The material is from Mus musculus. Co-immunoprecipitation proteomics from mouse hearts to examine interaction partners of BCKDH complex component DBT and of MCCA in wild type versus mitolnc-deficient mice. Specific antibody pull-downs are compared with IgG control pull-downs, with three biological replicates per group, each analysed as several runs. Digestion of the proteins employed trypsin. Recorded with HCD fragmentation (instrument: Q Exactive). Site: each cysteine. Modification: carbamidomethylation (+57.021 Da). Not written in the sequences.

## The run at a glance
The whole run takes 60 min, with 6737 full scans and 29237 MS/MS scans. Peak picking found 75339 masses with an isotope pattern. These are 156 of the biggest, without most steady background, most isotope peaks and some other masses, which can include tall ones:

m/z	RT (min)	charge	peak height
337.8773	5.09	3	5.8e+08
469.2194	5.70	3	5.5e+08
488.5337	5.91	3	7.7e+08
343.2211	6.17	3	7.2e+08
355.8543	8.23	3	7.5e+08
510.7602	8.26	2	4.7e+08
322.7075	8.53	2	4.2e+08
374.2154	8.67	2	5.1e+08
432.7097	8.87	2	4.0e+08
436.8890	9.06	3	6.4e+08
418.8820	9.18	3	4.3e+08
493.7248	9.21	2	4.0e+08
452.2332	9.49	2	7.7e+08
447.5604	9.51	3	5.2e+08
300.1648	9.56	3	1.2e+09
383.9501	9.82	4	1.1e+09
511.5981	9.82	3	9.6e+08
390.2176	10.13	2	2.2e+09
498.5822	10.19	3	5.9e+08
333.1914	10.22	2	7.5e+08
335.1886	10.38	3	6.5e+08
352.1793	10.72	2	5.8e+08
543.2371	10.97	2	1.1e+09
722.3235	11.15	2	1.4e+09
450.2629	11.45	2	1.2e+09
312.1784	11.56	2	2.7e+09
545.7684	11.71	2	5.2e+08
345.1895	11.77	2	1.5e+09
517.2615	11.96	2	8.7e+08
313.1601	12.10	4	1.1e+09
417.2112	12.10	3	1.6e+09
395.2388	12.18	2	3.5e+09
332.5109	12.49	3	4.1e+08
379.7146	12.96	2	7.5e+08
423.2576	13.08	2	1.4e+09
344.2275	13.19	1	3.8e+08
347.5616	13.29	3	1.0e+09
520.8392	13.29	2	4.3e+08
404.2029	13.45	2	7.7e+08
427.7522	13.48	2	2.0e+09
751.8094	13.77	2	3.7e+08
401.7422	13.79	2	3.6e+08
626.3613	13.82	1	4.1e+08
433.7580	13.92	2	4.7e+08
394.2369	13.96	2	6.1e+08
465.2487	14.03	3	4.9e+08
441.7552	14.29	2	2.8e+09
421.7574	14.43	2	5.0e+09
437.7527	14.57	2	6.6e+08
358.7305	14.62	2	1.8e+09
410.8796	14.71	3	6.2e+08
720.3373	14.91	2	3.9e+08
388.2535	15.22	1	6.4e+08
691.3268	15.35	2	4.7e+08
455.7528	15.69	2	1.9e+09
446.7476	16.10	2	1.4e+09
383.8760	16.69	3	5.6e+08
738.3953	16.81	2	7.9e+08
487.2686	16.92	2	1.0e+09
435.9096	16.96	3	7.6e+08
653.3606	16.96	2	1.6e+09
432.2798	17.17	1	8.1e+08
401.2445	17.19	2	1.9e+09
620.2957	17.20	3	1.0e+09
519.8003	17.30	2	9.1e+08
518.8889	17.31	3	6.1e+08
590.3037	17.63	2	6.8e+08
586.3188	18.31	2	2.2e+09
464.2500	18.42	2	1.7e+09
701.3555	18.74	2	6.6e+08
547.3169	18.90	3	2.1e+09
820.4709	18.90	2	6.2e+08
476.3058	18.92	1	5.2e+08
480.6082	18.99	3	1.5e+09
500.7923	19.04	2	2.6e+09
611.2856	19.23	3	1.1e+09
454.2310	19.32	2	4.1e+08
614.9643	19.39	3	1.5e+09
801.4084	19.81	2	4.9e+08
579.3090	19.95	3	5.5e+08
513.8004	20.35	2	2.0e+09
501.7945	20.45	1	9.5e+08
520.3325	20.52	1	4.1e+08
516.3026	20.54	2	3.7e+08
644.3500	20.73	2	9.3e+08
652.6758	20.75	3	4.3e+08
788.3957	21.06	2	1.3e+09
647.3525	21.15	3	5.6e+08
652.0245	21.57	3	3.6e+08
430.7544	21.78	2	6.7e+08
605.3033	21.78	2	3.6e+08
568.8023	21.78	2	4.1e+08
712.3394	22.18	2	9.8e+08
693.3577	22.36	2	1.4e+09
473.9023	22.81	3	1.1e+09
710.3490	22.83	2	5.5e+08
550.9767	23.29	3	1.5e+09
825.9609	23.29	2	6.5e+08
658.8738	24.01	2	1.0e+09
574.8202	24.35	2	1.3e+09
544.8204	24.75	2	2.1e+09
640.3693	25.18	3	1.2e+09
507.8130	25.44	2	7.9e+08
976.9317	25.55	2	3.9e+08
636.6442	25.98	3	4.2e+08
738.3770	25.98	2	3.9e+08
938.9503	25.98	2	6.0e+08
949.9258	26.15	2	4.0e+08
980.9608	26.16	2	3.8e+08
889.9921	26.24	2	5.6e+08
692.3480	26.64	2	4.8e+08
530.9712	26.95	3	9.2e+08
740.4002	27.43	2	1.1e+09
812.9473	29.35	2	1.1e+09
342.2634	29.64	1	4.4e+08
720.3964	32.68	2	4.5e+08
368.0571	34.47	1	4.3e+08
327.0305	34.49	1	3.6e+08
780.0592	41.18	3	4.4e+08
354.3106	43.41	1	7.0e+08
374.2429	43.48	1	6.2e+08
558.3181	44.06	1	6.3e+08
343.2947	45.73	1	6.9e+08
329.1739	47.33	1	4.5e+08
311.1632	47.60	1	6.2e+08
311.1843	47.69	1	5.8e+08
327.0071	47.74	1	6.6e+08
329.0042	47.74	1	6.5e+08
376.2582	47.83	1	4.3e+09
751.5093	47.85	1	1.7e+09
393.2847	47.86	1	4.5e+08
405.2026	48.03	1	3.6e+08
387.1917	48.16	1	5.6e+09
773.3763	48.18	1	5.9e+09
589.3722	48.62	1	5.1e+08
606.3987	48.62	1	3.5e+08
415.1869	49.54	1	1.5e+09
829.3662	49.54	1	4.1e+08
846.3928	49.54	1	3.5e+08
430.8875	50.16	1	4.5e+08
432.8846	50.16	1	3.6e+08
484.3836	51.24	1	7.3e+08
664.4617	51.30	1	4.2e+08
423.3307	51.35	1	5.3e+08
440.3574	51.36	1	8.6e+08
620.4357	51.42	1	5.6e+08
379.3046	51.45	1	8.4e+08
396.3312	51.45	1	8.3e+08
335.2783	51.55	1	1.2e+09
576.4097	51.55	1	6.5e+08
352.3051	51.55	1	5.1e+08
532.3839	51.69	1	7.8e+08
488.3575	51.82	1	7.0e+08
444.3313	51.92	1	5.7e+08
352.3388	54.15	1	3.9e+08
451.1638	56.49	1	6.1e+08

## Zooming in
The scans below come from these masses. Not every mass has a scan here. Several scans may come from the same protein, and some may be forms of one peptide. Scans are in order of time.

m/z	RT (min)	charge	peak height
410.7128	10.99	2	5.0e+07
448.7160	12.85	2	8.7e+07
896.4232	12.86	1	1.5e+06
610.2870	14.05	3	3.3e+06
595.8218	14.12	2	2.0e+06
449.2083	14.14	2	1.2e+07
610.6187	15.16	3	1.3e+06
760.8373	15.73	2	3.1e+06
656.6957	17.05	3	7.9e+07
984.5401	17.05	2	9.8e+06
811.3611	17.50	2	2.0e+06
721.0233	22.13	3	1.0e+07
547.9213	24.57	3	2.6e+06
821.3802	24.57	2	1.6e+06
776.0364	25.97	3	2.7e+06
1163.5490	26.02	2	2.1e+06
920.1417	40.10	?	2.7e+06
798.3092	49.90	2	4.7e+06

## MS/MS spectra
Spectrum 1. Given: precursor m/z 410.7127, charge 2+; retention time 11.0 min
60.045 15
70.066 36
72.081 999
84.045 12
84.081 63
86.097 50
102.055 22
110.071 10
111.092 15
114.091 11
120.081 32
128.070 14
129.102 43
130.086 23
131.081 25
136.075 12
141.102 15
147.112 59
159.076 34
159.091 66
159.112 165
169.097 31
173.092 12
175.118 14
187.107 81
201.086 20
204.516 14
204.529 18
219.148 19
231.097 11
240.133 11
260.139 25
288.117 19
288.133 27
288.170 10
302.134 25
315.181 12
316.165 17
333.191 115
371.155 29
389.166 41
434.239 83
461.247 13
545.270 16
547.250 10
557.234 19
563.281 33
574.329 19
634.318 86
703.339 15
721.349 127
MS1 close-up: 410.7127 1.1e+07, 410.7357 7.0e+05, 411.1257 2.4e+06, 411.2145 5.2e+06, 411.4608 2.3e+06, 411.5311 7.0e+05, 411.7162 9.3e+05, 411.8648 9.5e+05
Ions assigned: 147.112 = y1, 333.191 = y2, 434.239 = y3, 563.281 = y4, 634.318 = y5, 721.349 = y6, 187.107 = b2, 129.102 = y1-H2O, 130.086 = y1-NH3, 315.181 = y2-H2O, 316.165 = y2-NH3, 545.270 = y4-H2O, 703.339 = y6-H2O, 169.097 = b2-H2O, 240.133 = b3-H2O, 159.112 = a2, 131.081 = internal SA-CO, 159.076 = internal SA, 173.092 = internal AE-CO, 201.086 = internal AE, 231.097 = internal ET, 260.139 = internal TW-CO, 288.117 = internal SAE, 288.133 = internal TW, 302.134 = internal AET, 389.166 = internal SAET, 60.045 = imm(S), 72.081 = imm(V), 84.045 = imm(E-H2O), 84.081 = imm(K-NH3), 102.055 = imm(E), 159.091 = imm(W)
Possible peptides:
1. VSAETWK | 0.99
Source protein: Igh protein (Igh, Q58E61)

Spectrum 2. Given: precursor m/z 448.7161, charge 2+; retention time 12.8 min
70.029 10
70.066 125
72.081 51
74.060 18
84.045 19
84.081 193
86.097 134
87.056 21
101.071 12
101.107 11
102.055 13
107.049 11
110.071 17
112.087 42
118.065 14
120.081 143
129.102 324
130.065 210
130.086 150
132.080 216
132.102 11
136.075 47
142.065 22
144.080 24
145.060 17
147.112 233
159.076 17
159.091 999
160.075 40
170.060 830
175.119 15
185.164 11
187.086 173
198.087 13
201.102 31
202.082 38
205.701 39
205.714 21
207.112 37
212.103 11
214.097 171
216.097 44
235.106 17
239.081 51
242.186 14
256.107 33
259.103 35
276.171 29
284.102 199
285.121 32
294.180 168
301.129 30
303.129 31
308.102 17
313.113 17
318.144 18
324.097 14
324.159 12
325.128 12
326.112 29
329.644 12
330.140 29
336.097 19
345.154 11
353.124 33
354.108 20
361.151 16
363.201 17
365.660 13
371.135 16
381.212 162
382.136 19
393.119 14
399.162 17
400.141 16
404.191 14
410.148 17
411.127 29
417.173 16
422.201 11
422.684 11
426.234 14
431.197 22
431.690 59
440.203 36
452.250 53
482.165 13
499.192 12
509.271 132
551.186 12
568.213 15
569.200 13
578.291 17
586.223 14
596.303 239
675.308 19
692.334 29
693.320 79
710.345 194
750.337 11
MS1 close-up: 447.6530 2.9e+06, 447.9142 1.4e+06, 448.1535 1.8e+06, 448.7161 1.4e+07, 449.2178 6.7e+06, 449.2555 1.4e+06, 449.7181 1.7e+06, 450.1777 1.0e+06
Ions assigned: 147.112 = y1, 294.180 = y2, 381.212 = y3, 452.250 = y4, 509.271 = y5, 596.303 = y6, 710.345 = y7, 301.129 = b2, 129.102 = y1-H2O, 130.086 = y1-NH3, 276.171 = y2-H2O, 363.201 = y3-H2O, 578.291 = y6-H2O, 692.334 = y7-H2O, 693.320 = y7-NH3, 284.102 = b2-NH3, 371.135 = b3-NH3, 499.192 = b5-NH3, 586.223 = b6-NH3, 440.203 = prec-NH3++, 145.060 = internal SG, 159.076 = internal AS, 198.087 = internal SGA-H2O, 202.082 = internal NS, 207.112 = internal SF-CO, 216.097 = internal SGA, 235.106 = internal SF, 259.103 = internal NSG, 303.129 = internal SGAS, 330.140 = internal NSGA, 84.081 = imm(K-NH3), 87.056 = imm(N), 101.107 = imm(K), 120.081 = imm(F), 159.091 = imm(W)
Possible peptides:
1. WNSGASFK | 0.99
Source protein: Igh protein (Igh, Q58E61)

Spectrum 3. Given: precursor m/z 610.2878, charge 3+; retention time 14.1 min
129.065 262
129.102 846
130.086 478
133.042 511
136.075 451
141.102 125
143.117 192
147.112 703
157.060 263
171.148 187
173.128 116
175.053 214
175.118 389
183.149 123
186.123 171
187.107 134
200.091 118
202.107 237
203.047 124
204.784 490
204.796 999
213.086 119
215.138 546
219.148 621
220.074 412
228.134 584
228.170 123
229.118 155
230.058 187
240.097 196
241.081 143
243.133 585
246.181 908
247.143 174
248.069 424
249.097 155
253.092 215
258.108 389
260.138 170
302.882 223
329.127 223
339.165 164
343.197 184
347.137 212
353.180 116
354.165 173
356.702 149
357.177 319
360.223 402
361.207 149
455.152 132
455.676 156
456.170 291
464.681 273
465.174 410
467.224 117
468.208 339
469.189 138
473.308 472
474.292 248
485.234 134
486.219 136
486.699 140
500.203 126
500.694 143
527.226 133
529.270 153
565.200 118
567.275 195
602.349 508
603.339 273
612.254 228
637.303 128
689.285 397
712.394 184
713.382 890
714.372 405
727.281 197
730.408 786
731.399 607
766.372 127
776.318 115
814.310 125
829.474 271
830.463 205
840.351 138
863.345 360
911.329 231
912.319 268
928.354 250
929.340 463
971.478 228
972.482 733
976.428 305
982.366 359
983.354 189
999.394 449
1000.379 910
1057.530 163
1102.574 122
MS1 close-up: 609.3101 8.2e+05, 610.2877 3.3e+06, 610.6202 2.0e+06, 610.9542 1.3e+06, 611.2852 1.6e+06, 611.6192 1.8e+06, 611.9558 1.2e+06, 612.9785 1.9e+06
Ions assigned: 147.112 = y1, 246.181 = y2, 361.207 = y3, 474.292 = y4, 603.339 = y5, 731.399 = y6, 830.463 = y7, 1102.574 = y10, 248.069 = b2, 347.137 = b3, 612.254 = b5, 727.281 = b6, 814.310 = b7, 928.354 = b8, 464.681 = b8++, 999.394 = b9, 500.203 = b9++, 129.102 = y1-H2O, 130.086 = y1-NH3, 228.170 = y2-H2O, 343.197 = y3-H2O, 713.382 = y6-H2O, 714.372 = y6-NH3, 230.058 = b2-H2O, 329.127 = b3-H2O, 911.329 = b8-NH3, 455.676 = b8-H2O++, 456.170 = b8-NH3++, 982.366 = b9-NH3, 133.042 = a1, 220.074 = a2, 339.165 = internal VQE-H2O, 357.177 = internal VQE, 486.219 = internal QELD
Possible peptides:
1. CSVQHDSNAVQELDVK | 0.99
Source protein: Igh protein (Igh, Q58E61)

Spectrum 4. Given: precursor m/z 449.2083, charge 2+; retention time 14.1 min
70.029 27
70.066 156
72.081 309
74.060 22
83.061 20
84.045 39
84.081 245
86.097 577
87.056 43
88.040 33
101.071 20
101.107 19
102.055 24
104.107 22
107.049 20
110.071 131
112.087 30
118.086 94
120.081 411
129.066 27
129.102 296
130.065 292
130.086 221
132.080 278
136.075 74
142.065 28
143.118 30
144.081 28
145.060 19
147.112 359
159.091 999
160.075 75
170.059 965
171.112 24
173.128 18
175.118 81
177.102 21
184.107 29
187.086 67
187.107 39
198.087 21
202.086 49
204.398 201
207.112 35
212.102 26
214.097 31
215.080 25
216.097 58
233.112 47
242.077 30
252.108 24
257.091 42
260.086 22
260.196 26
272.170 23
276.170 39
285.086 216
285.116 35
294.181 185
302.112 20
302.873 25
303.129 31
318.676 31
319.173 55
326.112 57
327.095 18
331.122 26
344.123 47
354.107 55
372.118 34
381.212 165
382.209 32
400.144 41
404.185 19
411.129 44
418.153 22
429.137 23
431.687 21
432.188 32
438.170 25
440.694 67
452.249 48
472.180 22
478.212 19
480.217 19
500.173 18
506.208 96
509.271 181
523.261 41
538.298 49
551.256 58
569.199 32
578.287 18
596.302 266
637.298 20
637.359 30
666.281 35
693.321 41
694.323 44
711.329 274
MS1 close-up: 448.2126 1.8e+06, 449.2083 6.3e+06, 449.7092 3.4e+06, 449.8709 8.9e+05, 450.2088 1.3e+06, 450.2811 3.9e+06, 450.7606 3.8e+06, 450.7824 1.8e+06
Relative to scan 2, this peptide measures about 0.98 Da heavier. Recurring here: scan 2's y1, y2, y3, y4, y5 and y6. Moved by the same mass: scan 2's b2 to 302.112, y7 to 711.329.
Ions assigned: 147.112 = y1, 294.181 = y2, 381.212 = y3, 452.249 = y4, 509.271 = y5, 596.302 = y6, 711.329 = y7, 302.112 = b2, 129.102 = y1-H2O, 130.086 = y1-NH3, 276.170 = y2-H2O, 578.287 = y6-H2O, 693.321 = y7-H2O, 285.086 = b2-NH3, 372.118 = b3-NH3, 429.137 = b4-NH3, 500.173 = b5-NH3, 440.694 = prec-NH3++, 198.087 = internal SGA-H2O, 216.097 = internal SGA, 242.077 = internal N(deam)SG-H2O, 260.086 = internal N(deam)SG, 303.129 = internal SGAS, 331.122 = internal N(deam)SGA, 84.081 = imm(K-NH3), 101.107 = imm(K), 120.081 = imm(F), 159.091 = imm(W)
Possible peptides:
1. WN(deam)SGASFK | 0.99
Source protein: Igh protein (Igh, Q58E61)

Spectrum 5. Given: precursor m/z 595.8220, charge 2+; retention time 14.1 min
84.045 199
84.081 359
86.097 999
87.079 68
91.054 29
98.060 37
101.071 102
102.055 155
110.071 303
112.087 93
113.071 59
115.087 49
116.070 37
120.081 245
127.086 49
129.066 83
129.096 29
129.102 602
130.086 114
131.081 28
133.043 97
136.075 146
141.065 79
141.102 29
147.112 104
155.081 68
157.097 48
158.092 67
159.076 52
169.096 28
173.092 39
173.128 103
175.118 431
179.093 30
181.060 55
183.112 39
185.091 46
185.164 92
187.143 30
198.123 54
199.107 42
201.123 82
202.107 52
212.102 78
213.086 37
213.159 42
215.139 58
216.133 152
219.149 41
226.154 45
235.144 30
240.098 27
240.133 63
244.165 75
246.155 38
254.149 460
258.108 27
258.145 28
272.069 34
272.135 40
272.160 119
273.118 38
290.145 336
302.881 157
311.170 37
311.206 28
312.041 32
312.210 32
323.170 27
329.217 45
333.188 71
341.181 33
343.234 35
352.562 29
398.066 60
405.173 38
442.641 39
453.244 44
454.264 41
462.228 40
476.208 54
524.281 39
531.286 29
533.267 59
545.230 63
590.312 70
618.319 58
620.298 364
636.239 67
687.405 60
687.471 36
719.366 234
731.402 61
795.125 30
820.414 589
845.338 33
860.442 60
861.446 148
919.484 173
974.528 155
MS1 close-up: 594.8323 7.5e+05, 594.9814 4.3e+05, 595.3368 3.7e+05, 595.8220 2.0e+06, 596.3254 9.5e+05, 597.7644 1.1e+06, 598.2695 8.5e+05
Ions assigned: 175.118 = y1, 246.155 = y2, 333.188 = y3, 462.228 = y4, 533.267 = y5, 620.298 = y6, 719.366 = y7, 820.414 = y8, 919.484 = y9, 159.076 = b2, 272.160 = b3, 158.092 = y1-NH3, 141.065 = b2-H2O, 254.149 = b3-H2O, 454.264 = b5-H2O, 131.081 = a2, 244.165 = a3, 240.133 = internal VSA-H2O, 258.145 = internal VSA, 84.045 = imm(E-H2O), 86.097 = imm(L/I), 102.055 = imm(E), 112.087 = imm(R-NH3)
Possible peptides:
1. GTLVTVSAESAR | 0.99
Source protein: Igh protein (Igh, Q58E61)

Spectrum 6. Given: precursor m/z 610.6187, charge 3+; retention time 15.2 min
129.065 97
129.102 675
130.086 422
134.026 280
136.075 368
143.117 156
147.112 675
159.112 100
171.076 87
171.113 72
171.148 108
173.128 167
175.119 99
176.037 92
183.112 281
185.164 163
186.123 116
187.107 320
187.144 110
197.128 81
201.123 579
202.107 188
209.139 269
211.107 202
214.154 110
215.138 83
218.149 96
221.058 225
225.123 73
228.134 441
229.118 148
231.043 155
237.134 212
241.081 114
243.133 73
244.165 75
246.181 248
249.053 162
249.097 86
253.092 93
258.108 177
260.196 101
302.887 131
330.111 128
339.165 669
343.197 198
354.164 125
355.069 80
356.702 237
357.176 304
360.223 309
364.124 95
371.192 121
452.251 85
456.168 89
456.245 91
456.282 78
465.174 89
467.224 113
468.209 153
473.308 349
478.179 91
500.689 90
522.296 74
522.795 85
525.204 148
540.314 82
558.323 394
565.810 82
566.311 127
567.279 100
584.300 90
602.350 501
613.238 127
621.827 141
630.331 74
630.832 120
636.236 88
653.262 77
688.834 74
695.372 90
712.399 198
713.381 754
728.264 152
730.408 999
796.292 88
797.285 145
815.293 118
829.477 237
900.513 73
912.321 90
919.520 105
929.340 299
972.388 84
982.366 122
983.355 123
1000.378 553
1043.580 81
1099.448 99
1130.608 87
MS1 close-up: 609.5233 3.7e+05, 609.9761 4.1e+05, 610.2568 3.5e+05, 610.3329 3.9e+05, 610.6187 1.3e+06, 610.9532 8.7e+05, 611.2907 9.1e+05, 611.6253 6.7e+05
Ions assigned: no assignments
Possible peptides: no peptide assigned

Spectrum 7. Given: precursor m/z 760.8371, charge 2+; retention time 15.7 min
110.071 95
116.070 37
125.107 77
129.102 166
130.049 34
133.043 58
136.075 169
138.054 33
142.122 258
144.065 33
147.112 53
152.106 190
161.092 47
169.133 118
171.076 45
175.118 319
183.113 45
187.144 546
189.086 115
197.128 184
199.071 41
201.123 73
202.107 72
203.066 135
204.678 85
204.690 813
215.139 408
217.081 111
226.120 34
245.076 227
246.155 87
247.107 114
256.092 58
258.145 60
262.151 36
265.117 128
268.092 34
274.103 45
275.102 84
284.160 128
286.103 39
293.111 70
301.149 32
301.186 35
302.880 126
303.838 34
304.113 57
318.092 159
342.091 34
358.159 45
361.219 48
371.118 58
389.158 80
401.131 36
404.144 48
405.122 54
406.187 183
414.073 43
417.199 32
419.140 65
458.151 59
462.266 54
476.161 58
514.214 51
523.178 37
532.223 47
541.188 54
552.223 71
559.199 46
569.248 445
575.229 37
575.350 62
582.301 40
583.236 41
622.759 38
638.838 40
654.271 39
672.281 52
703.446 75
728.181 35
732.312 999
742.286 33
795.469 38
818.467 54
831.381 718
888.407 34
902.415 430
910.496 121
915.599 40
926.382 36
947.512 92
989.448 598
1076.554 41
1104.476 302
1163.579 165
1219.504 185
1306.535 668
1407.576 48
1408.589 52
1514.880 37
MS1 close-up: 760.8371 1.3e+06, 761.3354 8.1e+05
Ions assigned: 175.118 = y1, 246.155 = y2, 406.187 = y3, 569.248 = y4, 732.312 = y5, 831.381 = y6, 902.415 = y7, 989.448 = y8, 1104.476 = y9, 1219.504 = y10, 1306.535 = y11, 1407.576 = y12, 215.139 = b2, 417.199 = b4, 532.223 = b5, 389.158 = y3-NH3, 552.223 = y4-NH3, 197.128 = b2-H2O, 284.160 = b3-H2O, 514.214 = b5-H2O, 672.281 = b7-H2O, 187.144 = a2, 161.092 = internal TS-CO, 171.076 = internal TS-H2O, 189.086 = internal TS, 203.066 = internal SD, 256.092 = internal DSA-H2O, 258.145 = internal SAV, 274.103 = internal DSA, 286.103 = internal TSD-H2O, 304.113 = internal TSD, 318.092 = internal SDD, 405.122 = internal SDDS, 419.140 = internal TSDD, 133.043 = imm(C(cam)), 136.075 = imm(Y), 1408.589 = y12 isotope
Possible peptides:
1. LTSDDSAVYYCAR | 0.99
Source protein: Igh protein (Igh, Q58E61)

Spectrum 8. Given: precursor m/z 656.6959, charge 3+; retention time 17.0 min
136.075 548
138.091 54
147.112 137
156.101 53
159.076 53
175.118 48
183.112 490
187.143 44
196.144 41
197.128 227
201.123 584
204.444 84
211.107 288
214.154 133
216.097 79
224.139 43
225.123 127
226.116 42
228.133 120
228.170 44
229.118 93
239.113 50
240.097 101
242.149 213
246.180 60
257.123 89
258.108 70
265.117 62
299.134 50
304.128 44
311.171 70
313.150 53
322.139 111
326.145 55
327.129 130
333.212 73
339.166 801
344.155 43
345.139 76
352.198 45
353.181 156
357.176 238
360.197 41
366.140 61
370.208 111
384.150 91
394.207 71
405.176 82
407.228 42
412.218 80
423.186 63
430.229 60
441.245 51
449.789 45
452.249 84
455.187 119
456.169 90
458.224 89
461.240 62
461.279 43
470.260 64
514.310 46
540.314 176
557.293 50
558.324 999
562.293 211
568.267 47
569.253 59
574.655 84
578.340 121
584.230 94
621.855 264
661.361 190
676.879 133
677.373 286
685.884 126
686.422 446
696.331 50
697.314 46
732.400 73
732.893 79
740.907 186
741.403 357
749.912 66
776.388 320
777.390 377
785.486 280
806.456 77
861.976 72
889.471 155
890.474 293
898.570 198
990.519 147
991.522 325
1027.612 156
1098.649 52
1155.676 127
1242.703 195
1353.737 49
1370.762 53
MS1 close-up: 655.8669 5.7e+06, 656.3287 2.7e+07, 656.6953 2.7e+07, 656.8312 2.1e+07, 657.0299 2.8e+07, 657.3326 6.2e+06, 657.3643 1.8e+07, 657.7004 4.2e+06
Ions assigned: 147.112 = y1, 246.180 = y2, 333.212 = y3, 558.324 = y6, 686.422 = y7, 785.486 = y8, 898.570 = y9, 449.789 = y9++, 1027.612 = y10, 514.310 = y10++, 1098.649 = y11, 1155.676 = y12, 578.340 = y12++, 1242.703 = y13, 621.855 = y13++, 1370.762 = y14, 685.884 = y14++, 749.912 = y15++, 806.456 = y16++, 229.118 = b2, 357.176 = b3, 470.260 = b4, 228.170 = y2-H2O, 540.314 = y6-H2O, 1353.737 = y14-NH3, 676.879 = y14-H2O++, 677.373 = y14-NH3++, 740.907 = y15-H2O++, 741.403 = y15-NH3++, 861.976 = y17-NH3++, 211.107 = b2-H2O, 339.166 = b3-H2O, 452.249 = b4-H2O, 201.123 = a2, 159.076 = internal AS, 214.154 = internal QL-CO, 216.097 = internal QS, 226.116 = internal PGA, 228.133 = internal VQ, 240.097 = internal GAE-H2O, 242.149 = internal QL, 257.123 = internal QQ, 258.108 = internal GAE, 313.150 = internal PGAS, 326.145 = internal QQS-H2O, 344.155 = internal QQS, 345.139 = internal SGAE, 370.208 = internal QLQ, 412.218 = internal PGASV
Possible peptides:
1. EVQLQQSGAELVKPGASVK | 0.99
Source protein: Igh protein (Igh, Q58E61)

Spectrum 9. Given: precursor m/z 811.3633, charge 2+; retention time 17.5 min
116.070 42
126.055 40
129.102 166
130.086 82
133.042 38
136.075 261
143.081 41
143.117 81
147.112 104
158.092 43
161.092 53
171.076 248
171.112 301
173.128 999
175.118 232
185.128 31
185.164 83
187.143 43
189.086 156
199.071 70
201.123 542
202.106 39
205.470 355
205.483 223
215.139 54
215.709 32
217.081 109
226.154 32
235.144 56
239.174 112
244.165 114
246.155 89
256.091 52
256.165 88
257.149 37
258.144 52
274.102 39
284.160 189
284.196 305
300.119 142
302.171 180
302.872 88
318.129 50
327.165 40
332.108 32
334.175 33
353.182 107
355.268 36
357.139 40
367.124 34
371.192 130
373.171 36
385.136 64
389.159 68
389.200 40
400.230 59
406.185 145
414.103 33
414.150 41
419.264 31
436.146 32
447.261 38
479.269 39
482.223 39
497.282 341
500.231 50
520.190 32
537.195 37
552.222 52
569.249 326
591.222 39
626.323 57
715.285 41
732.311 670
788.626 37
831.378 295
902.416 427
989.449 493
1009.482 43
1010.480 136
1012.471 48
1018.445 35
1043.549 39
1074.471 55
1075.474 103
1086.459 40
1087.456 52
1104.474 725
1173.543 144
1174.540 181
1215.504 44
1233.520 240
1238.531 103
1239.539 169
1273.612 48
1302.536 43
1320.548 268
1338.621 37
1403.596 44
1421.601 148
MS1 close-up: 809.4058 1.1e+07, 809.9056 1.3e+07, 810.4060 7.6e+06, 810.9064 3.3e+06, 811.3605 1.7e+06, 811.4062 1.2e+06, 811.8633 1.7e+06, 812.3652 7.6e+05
Ions assigned: no assignments
Possible peptides: no peptide assigned

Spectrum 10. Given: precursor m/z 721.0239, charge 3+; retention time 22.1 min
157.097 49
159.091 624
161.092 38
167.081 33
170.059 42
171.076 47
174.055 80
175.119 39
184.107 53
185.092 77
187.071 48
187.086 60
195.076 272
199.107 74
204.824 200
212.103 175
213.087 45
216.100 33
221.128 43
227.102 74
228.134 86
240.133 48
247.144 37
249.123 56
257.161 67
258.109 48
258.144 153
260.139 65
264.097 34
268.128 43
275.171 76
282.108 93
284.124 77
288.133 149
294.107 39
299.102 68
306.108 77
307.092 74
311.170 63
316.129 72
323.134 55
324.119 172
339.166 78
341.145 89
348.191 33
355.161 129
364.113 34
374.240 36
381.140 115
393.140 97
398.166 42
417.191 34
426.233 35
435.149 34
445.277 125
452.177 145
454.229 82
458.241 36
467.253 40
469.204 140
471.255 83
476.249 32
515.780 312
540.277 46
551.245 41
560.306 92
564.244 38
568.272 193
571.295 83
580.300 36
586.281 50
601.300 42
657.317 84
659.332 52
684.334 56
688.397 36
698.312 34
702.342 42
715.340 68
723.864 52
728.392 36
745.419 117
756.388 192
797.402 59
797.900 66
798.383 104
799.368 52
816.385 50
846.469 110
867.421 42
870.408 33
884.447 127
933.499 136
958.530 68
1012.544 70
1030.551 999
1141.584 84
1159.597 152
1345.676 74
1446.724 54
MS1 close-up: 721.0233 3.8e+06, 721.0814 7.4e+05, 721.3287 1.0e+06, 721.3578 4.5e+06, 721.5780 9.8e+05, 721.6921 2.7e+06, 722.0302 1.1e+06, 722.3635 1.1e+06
Ions assigned: 275.171 = y2, 374.240 = y3, 445.277 = y4, 560.306 = y5, 688.397 = y6, 745.419 = y7, 846.469 = y8, 933.499 = y9, 467.253 = y9++, 1030.551 = y10, 515.780 = y10++, 1159.597 = y11, 580.300 = y11++, 1345.676 = y12, 1446.724 = y13, 723.864 = y13++, 797.402 = y14++, 212.103 = b2, 341.145 = b3, 398.166 = b4, 469.204 = b5, 568.272 = b6, 715.340 = b7, 816.385 = b8, 257.161 = y2-H2O, 258.144 = y2-NH3, 728.392 = y7-NH3, 1012.544 = y10-H2O, 1141.584 = y11-H2O, 571.295 = y11-H2O++, 195.076 = b2-NH3, 323.134 = b3-H2O, 324.119 = b3-NH3, 381.140 = b4-NH3, 452.177 = b5-NH3, 551.245 = b6-NH3, 698.312 = b7-NH3, 798.383 = b8-H2O, 799.368 = b8-NH3, 184.107 = a2, 540.277 = a6, 157.097 = internal PS-CO, 167.081 = internal PS-H2O, 185.092 = internal PS, 187.071 = internal EG, 199.107 = internal PE-CO, 221.128 = internal FT-CO, 227.102 = internal PE, 228.134 = internal VQ, 247.144 = internal VF, 249.123 = internal FT, 258.109 = internal EGA, 260.139 = internal TW-CO, 284.124 = internal PEG, 288.133 = internal TW, 316.129 = internal WE, 348.191 = internal VFT, 355.161 = internal PEGA, 454.229 = internal PEGAV, 471.255 = internal PSTGK, 564.244 = internal FTWE, 586.281 = internal PSTGKD, 601.300 = internal PEGAVF, 159.091 = imm(W), 797.900 = y14++ isotope
Possible peptides:
1. NPEGAVFTWEPSTGKDAVQK | 0.99
Source protein: Igh protein (Igh, Q58E61)

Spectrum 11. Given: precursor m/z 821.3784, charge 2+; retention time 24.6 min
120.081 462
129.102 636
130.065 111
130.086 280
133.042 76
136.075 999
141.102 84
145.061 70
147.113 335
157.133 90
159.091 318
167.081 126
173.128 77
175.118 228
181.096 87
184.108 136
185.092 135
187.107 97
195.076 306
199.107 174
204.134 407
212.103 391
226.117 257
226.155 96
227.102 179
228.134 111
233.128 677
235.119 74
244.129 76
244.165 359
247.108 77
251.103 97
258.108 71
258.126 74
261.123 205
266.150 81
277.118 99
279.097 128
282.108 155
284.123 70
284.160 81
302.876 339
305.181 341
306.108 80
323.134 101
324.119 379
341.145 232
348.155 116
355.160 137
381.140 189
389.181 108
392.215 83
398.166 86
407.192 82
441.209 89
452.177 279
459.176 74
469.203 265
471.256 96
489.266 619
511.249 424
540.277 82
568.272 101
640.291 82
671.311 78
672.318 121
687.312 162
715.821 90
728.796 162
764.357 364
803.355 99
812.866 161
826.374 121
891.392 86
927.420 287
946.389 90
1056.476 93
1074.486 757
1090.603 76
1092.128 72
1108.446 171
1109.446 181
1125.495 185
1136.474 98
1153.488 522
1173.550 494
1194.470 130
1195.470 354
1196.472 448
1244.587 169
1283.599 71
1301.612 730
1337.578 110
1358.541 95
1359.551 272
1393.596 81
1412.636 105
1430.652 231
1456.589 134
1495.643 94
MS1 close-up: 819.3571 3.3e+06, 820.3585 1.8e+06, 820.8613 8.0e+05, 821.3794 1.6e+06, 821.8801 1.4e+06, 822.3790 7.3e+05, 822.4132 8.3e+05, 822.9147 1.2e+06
Against scan 10, this peptide measures about 519.31 Da lighter. Shared peaks include scan 10's b2, b3, b4, b5 and b6. Moved by the same mass: that scan's y11 to 640.291 (y6 here), y12 to 826.374 (y7 here), y13 to 927.420 (y8 here).
Ions assigned: 147.113 = y1, 204.134 = y2, 305.181 = y3, 392.215 = y4, 489.266 = y5, 640.291 = y6, 826.374 = y7, 927.420 = y8, 1074.486 = y9, 1173.550 = y10, 1244.587 = y11, 1301.612 = y12, 1430.652 = y13, 764.357 = y14++, 212.103 = b2, 341.145 = b3, 398.166 = b4, 469.203 = b5, 568.272 = b6, 1153.488 = b10, 1337.578 = b12, 1495.643 = b14, 129.102 = y1-H2O, 130.086 = y1-NH3, 187.107 = y2-NH3, 471.256 = y5-H2O, 1056.476 = y9-H2O, 1283.599 = y12-H2O, 1412.636 = y13-H2O, 195.076 = b2-NH3, 323.134 = b3-H2O, 324.119 = b3-NH3, 381.140 = b4-NH3, 452.177 = b5-NH3, 1136.474 = b10-NH3, 184.108 = a2, 441.209 = a5, 540.277 = a6, 1125.495 = a10, 812.866 = prec-NH3++, 167.081 = internal PS-H2O, 185.092 = internal PS, 199.107 = internal PE-CO, 227.102 = internal PE, 228.134 = internal GAV, 258.108 = internal EGA, 284.123 = internal PEG, 355.160 = internal PEGA, 120.081 = imm(F), 159.091 = imm(W)
Possible peptides:
1. NPEGAVFTWEPSTGK with a sodium ion in place of a proton (+21.982 Da) (unlocalised) | 0.90
Source protein: Igh protein (Igh, Q58E61)

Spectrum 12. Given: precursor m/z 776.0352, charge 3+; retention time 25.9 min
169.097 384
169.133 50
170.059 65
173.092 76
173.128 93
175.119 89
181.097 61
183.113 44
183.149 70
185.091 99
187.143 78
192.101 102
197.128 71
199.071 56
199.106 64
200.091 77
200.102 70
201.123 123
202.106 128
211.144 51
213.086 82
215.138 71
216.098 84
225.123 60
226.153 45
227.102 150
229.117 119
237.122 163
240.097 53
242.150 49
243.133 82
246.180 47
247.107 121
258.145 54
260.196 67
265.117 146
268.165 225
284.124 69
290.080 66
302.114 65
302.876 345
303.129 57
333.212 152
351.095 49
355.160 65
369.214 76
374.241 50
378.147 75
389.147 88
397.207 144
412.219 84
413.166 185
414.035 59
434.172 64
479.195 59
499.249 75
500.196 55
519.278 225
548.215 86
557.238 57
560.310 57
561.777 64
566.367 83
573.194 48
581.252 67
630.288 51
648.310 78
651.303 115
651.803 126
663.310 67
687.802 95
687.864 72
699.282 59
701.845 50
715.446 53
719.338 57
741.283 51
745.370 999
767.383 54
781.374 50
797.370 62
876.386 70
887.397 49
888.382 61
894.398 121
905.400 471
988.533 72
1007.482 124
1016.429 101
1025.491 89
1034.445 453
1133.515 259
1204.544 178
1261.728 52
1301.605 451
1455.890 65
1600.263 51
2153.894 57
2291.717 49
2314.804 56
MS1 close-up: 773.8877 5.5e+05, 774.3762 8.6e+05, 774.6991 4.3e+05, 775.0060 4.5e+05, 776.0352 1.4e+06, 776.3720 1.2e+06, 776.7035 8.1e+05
Ions assigned: 246.180 = y2, 333.212 = y3, 519.278 = y5, 648.310 = y6, 745.370 = y7, 905.400 = y8, 1034.445 = y9, 1133.515 = y10, 1204.544 = y11, 1301.605 = y12, 651.303 = y12++, 265.117 = b2, 1025.491 = b9, 887.397 = y8-H2O, 888.382 = y8-NH3, 1016.429 = y9-H2O, 247.107 = b2-H2O, 378.147 = b3-H2O, 894.398 = b8-H2O, 1007.482 = b9-H2O, 237.122 = a2, 169.097 = internal PA, 183.149 = internal LP-CO, 187.143 = internal LT-CO, 197.128 = internal LT-H2O, 199.106 = internal PE-CO, 201.123 = internal VE-CO, 211.144 = internal LP, 215.138 = internal LT, 216.098 = internal SQ, 227.102 = internal PE, 229.117 = internal VE, 242.150 = internal QL, 268.165 = internal PAV, 284.124 = internal PEG, 290.080 = internal EC, 303.129 = internal SSQ, 389.147 = internal VEC, 397.207 = internal PAVE, 413.166 = internal PEGE, 434.172 = internal MSSQ, 500.196 = internal PEGES, 557.238 = internal PAVEC, 651.803 = y12++ isotope
Possible peptides:
1. YTMSSQLTLPAVECPEGESVK | 0.99
Source protein: Igh protein (Igh, Q58E61)

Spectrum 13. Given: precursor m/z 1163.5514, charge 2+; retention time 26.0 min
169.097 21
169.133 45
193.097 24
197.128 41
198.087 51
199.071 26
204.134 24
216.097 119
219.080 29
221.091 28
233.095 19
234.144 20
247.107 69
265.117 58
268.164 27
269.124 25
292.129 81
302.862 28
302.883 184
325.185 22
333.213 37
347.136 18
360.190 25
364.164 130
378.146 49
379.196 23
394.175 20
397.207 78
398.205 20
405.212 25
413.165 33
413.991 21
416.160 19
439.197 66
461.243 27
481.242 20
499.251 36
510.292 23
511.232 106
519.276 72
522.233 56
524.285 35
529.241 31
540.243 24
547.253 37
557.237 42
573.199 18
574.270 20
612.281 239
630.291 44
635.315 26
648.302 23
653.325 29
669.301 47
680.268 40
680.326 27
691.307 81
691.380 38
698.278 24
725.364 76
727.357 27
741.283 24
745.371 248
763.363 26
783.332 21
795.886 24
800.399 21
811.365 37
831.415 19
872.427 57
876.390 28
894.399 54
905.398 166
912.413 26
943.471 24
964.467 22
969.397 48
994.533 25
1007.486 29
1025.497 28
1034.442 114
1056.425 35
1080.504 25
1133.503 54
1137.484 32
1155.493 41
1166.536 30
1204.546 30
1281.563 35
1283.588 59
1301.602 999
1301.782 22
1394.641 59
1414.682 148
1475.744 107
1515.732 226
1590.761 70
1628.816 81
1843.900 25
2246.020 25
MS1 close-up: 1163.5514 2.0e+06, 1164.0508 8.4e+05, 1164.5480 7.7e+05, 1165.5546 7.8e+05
Same neutral mass as scan 12, at another charge and at about the same time. Shared peaks include scan 12's y3, y5, y7, y8, y9, y10, y11 and y12.
Ions assigned: 333.213 = y3, 519.276 = y5, 745.371 = y7, 905.398 = y8, 1034.442 = y9, 1133.503 = y10, 1204.546 = y11, 1301.602 = y12, 1414.682 = y13, 1515.732 = y14, 1628.816 = y15, 1843.900 = y17, 265.117 = b2, 698.278 = b6, 811.365 = b7, 912.413 = b8, 1025.497 = b9, 727.357 = y7-H2O, 1283.588 = y12-H2O, 247.107 = b2-H2O, 378.146 = b3-H2O, 680.268 = b6-H2O, 894.399 = b8-H2O, 1007.486 = b9-H2O, 169.097 = internal PA, 198.087 = internal SQ-H2O, 216.097 = internal SQ, 219.080 = internal MS, 233.095 = internal TM, 268.164 = internal PAV, 397.207 = internal PAVE, 413.165 = internal PEGE, 557.237 = internal PAVEC
Possible peptides:
1. YTMSSQLTLPAVECPEGESVK | 0.99
Source protein: Igh protein (Igh, Q58E61)

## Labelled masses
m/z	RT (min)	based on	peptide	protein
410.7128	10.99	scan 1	VSAETWK	Igh
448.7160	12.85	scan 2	WNSGASFK	Igh
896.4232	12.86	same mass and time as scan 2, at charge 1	WNSGASFK	Igh
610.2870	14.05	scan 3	CSVQHDSNAVQELDVK	Igh
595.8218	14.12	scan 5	GTLVTVSAESAR	Igh
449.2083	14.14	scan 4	WN(deam)SGASFK	Igh
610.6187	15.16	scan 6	unlabelled	-
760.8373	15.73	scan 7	LTSDDSAVYYCAR	Igh
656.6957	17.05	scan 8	EVQLQQSGAELVKPGASVK	Igh
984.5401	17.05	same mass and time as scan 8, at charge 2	EVQLQQSGAELVKPGASVK	Igh
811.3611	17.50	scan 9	unlabelled	-
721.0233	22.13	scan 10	NPEGAVFTWEPSTGKDAVQK	Igh
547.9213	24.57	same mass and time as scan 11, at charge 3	NPEGAVFTWEPSTGK with a sodium ion in place of a proton (+21.982 Da) (unlocalised)	Igh
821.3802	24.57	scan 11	NPEGAVFTWEPSTGK, carrying a sodium ion in place of a proton (+21.982 Da) at an undetermined site	Igh
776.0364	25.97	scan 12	YTMSSQLTLPAVECPEGESVK	Igh
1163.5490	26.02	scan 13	YTMSSQLTLPAVECPEGESVK	Igh
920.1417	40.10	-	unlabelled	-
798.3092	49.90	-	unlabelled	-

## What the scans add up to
- Scans 1, 2, 3, 4, 5, 7, 8, 10, 11, 12 and 13: 9 peptides of Igh protein (Igh, Q58E61). These scans cover residues 20-38, 105-117, 134-145, 204-240, 286-305, 328-335 and 432-438 of its 485 residues.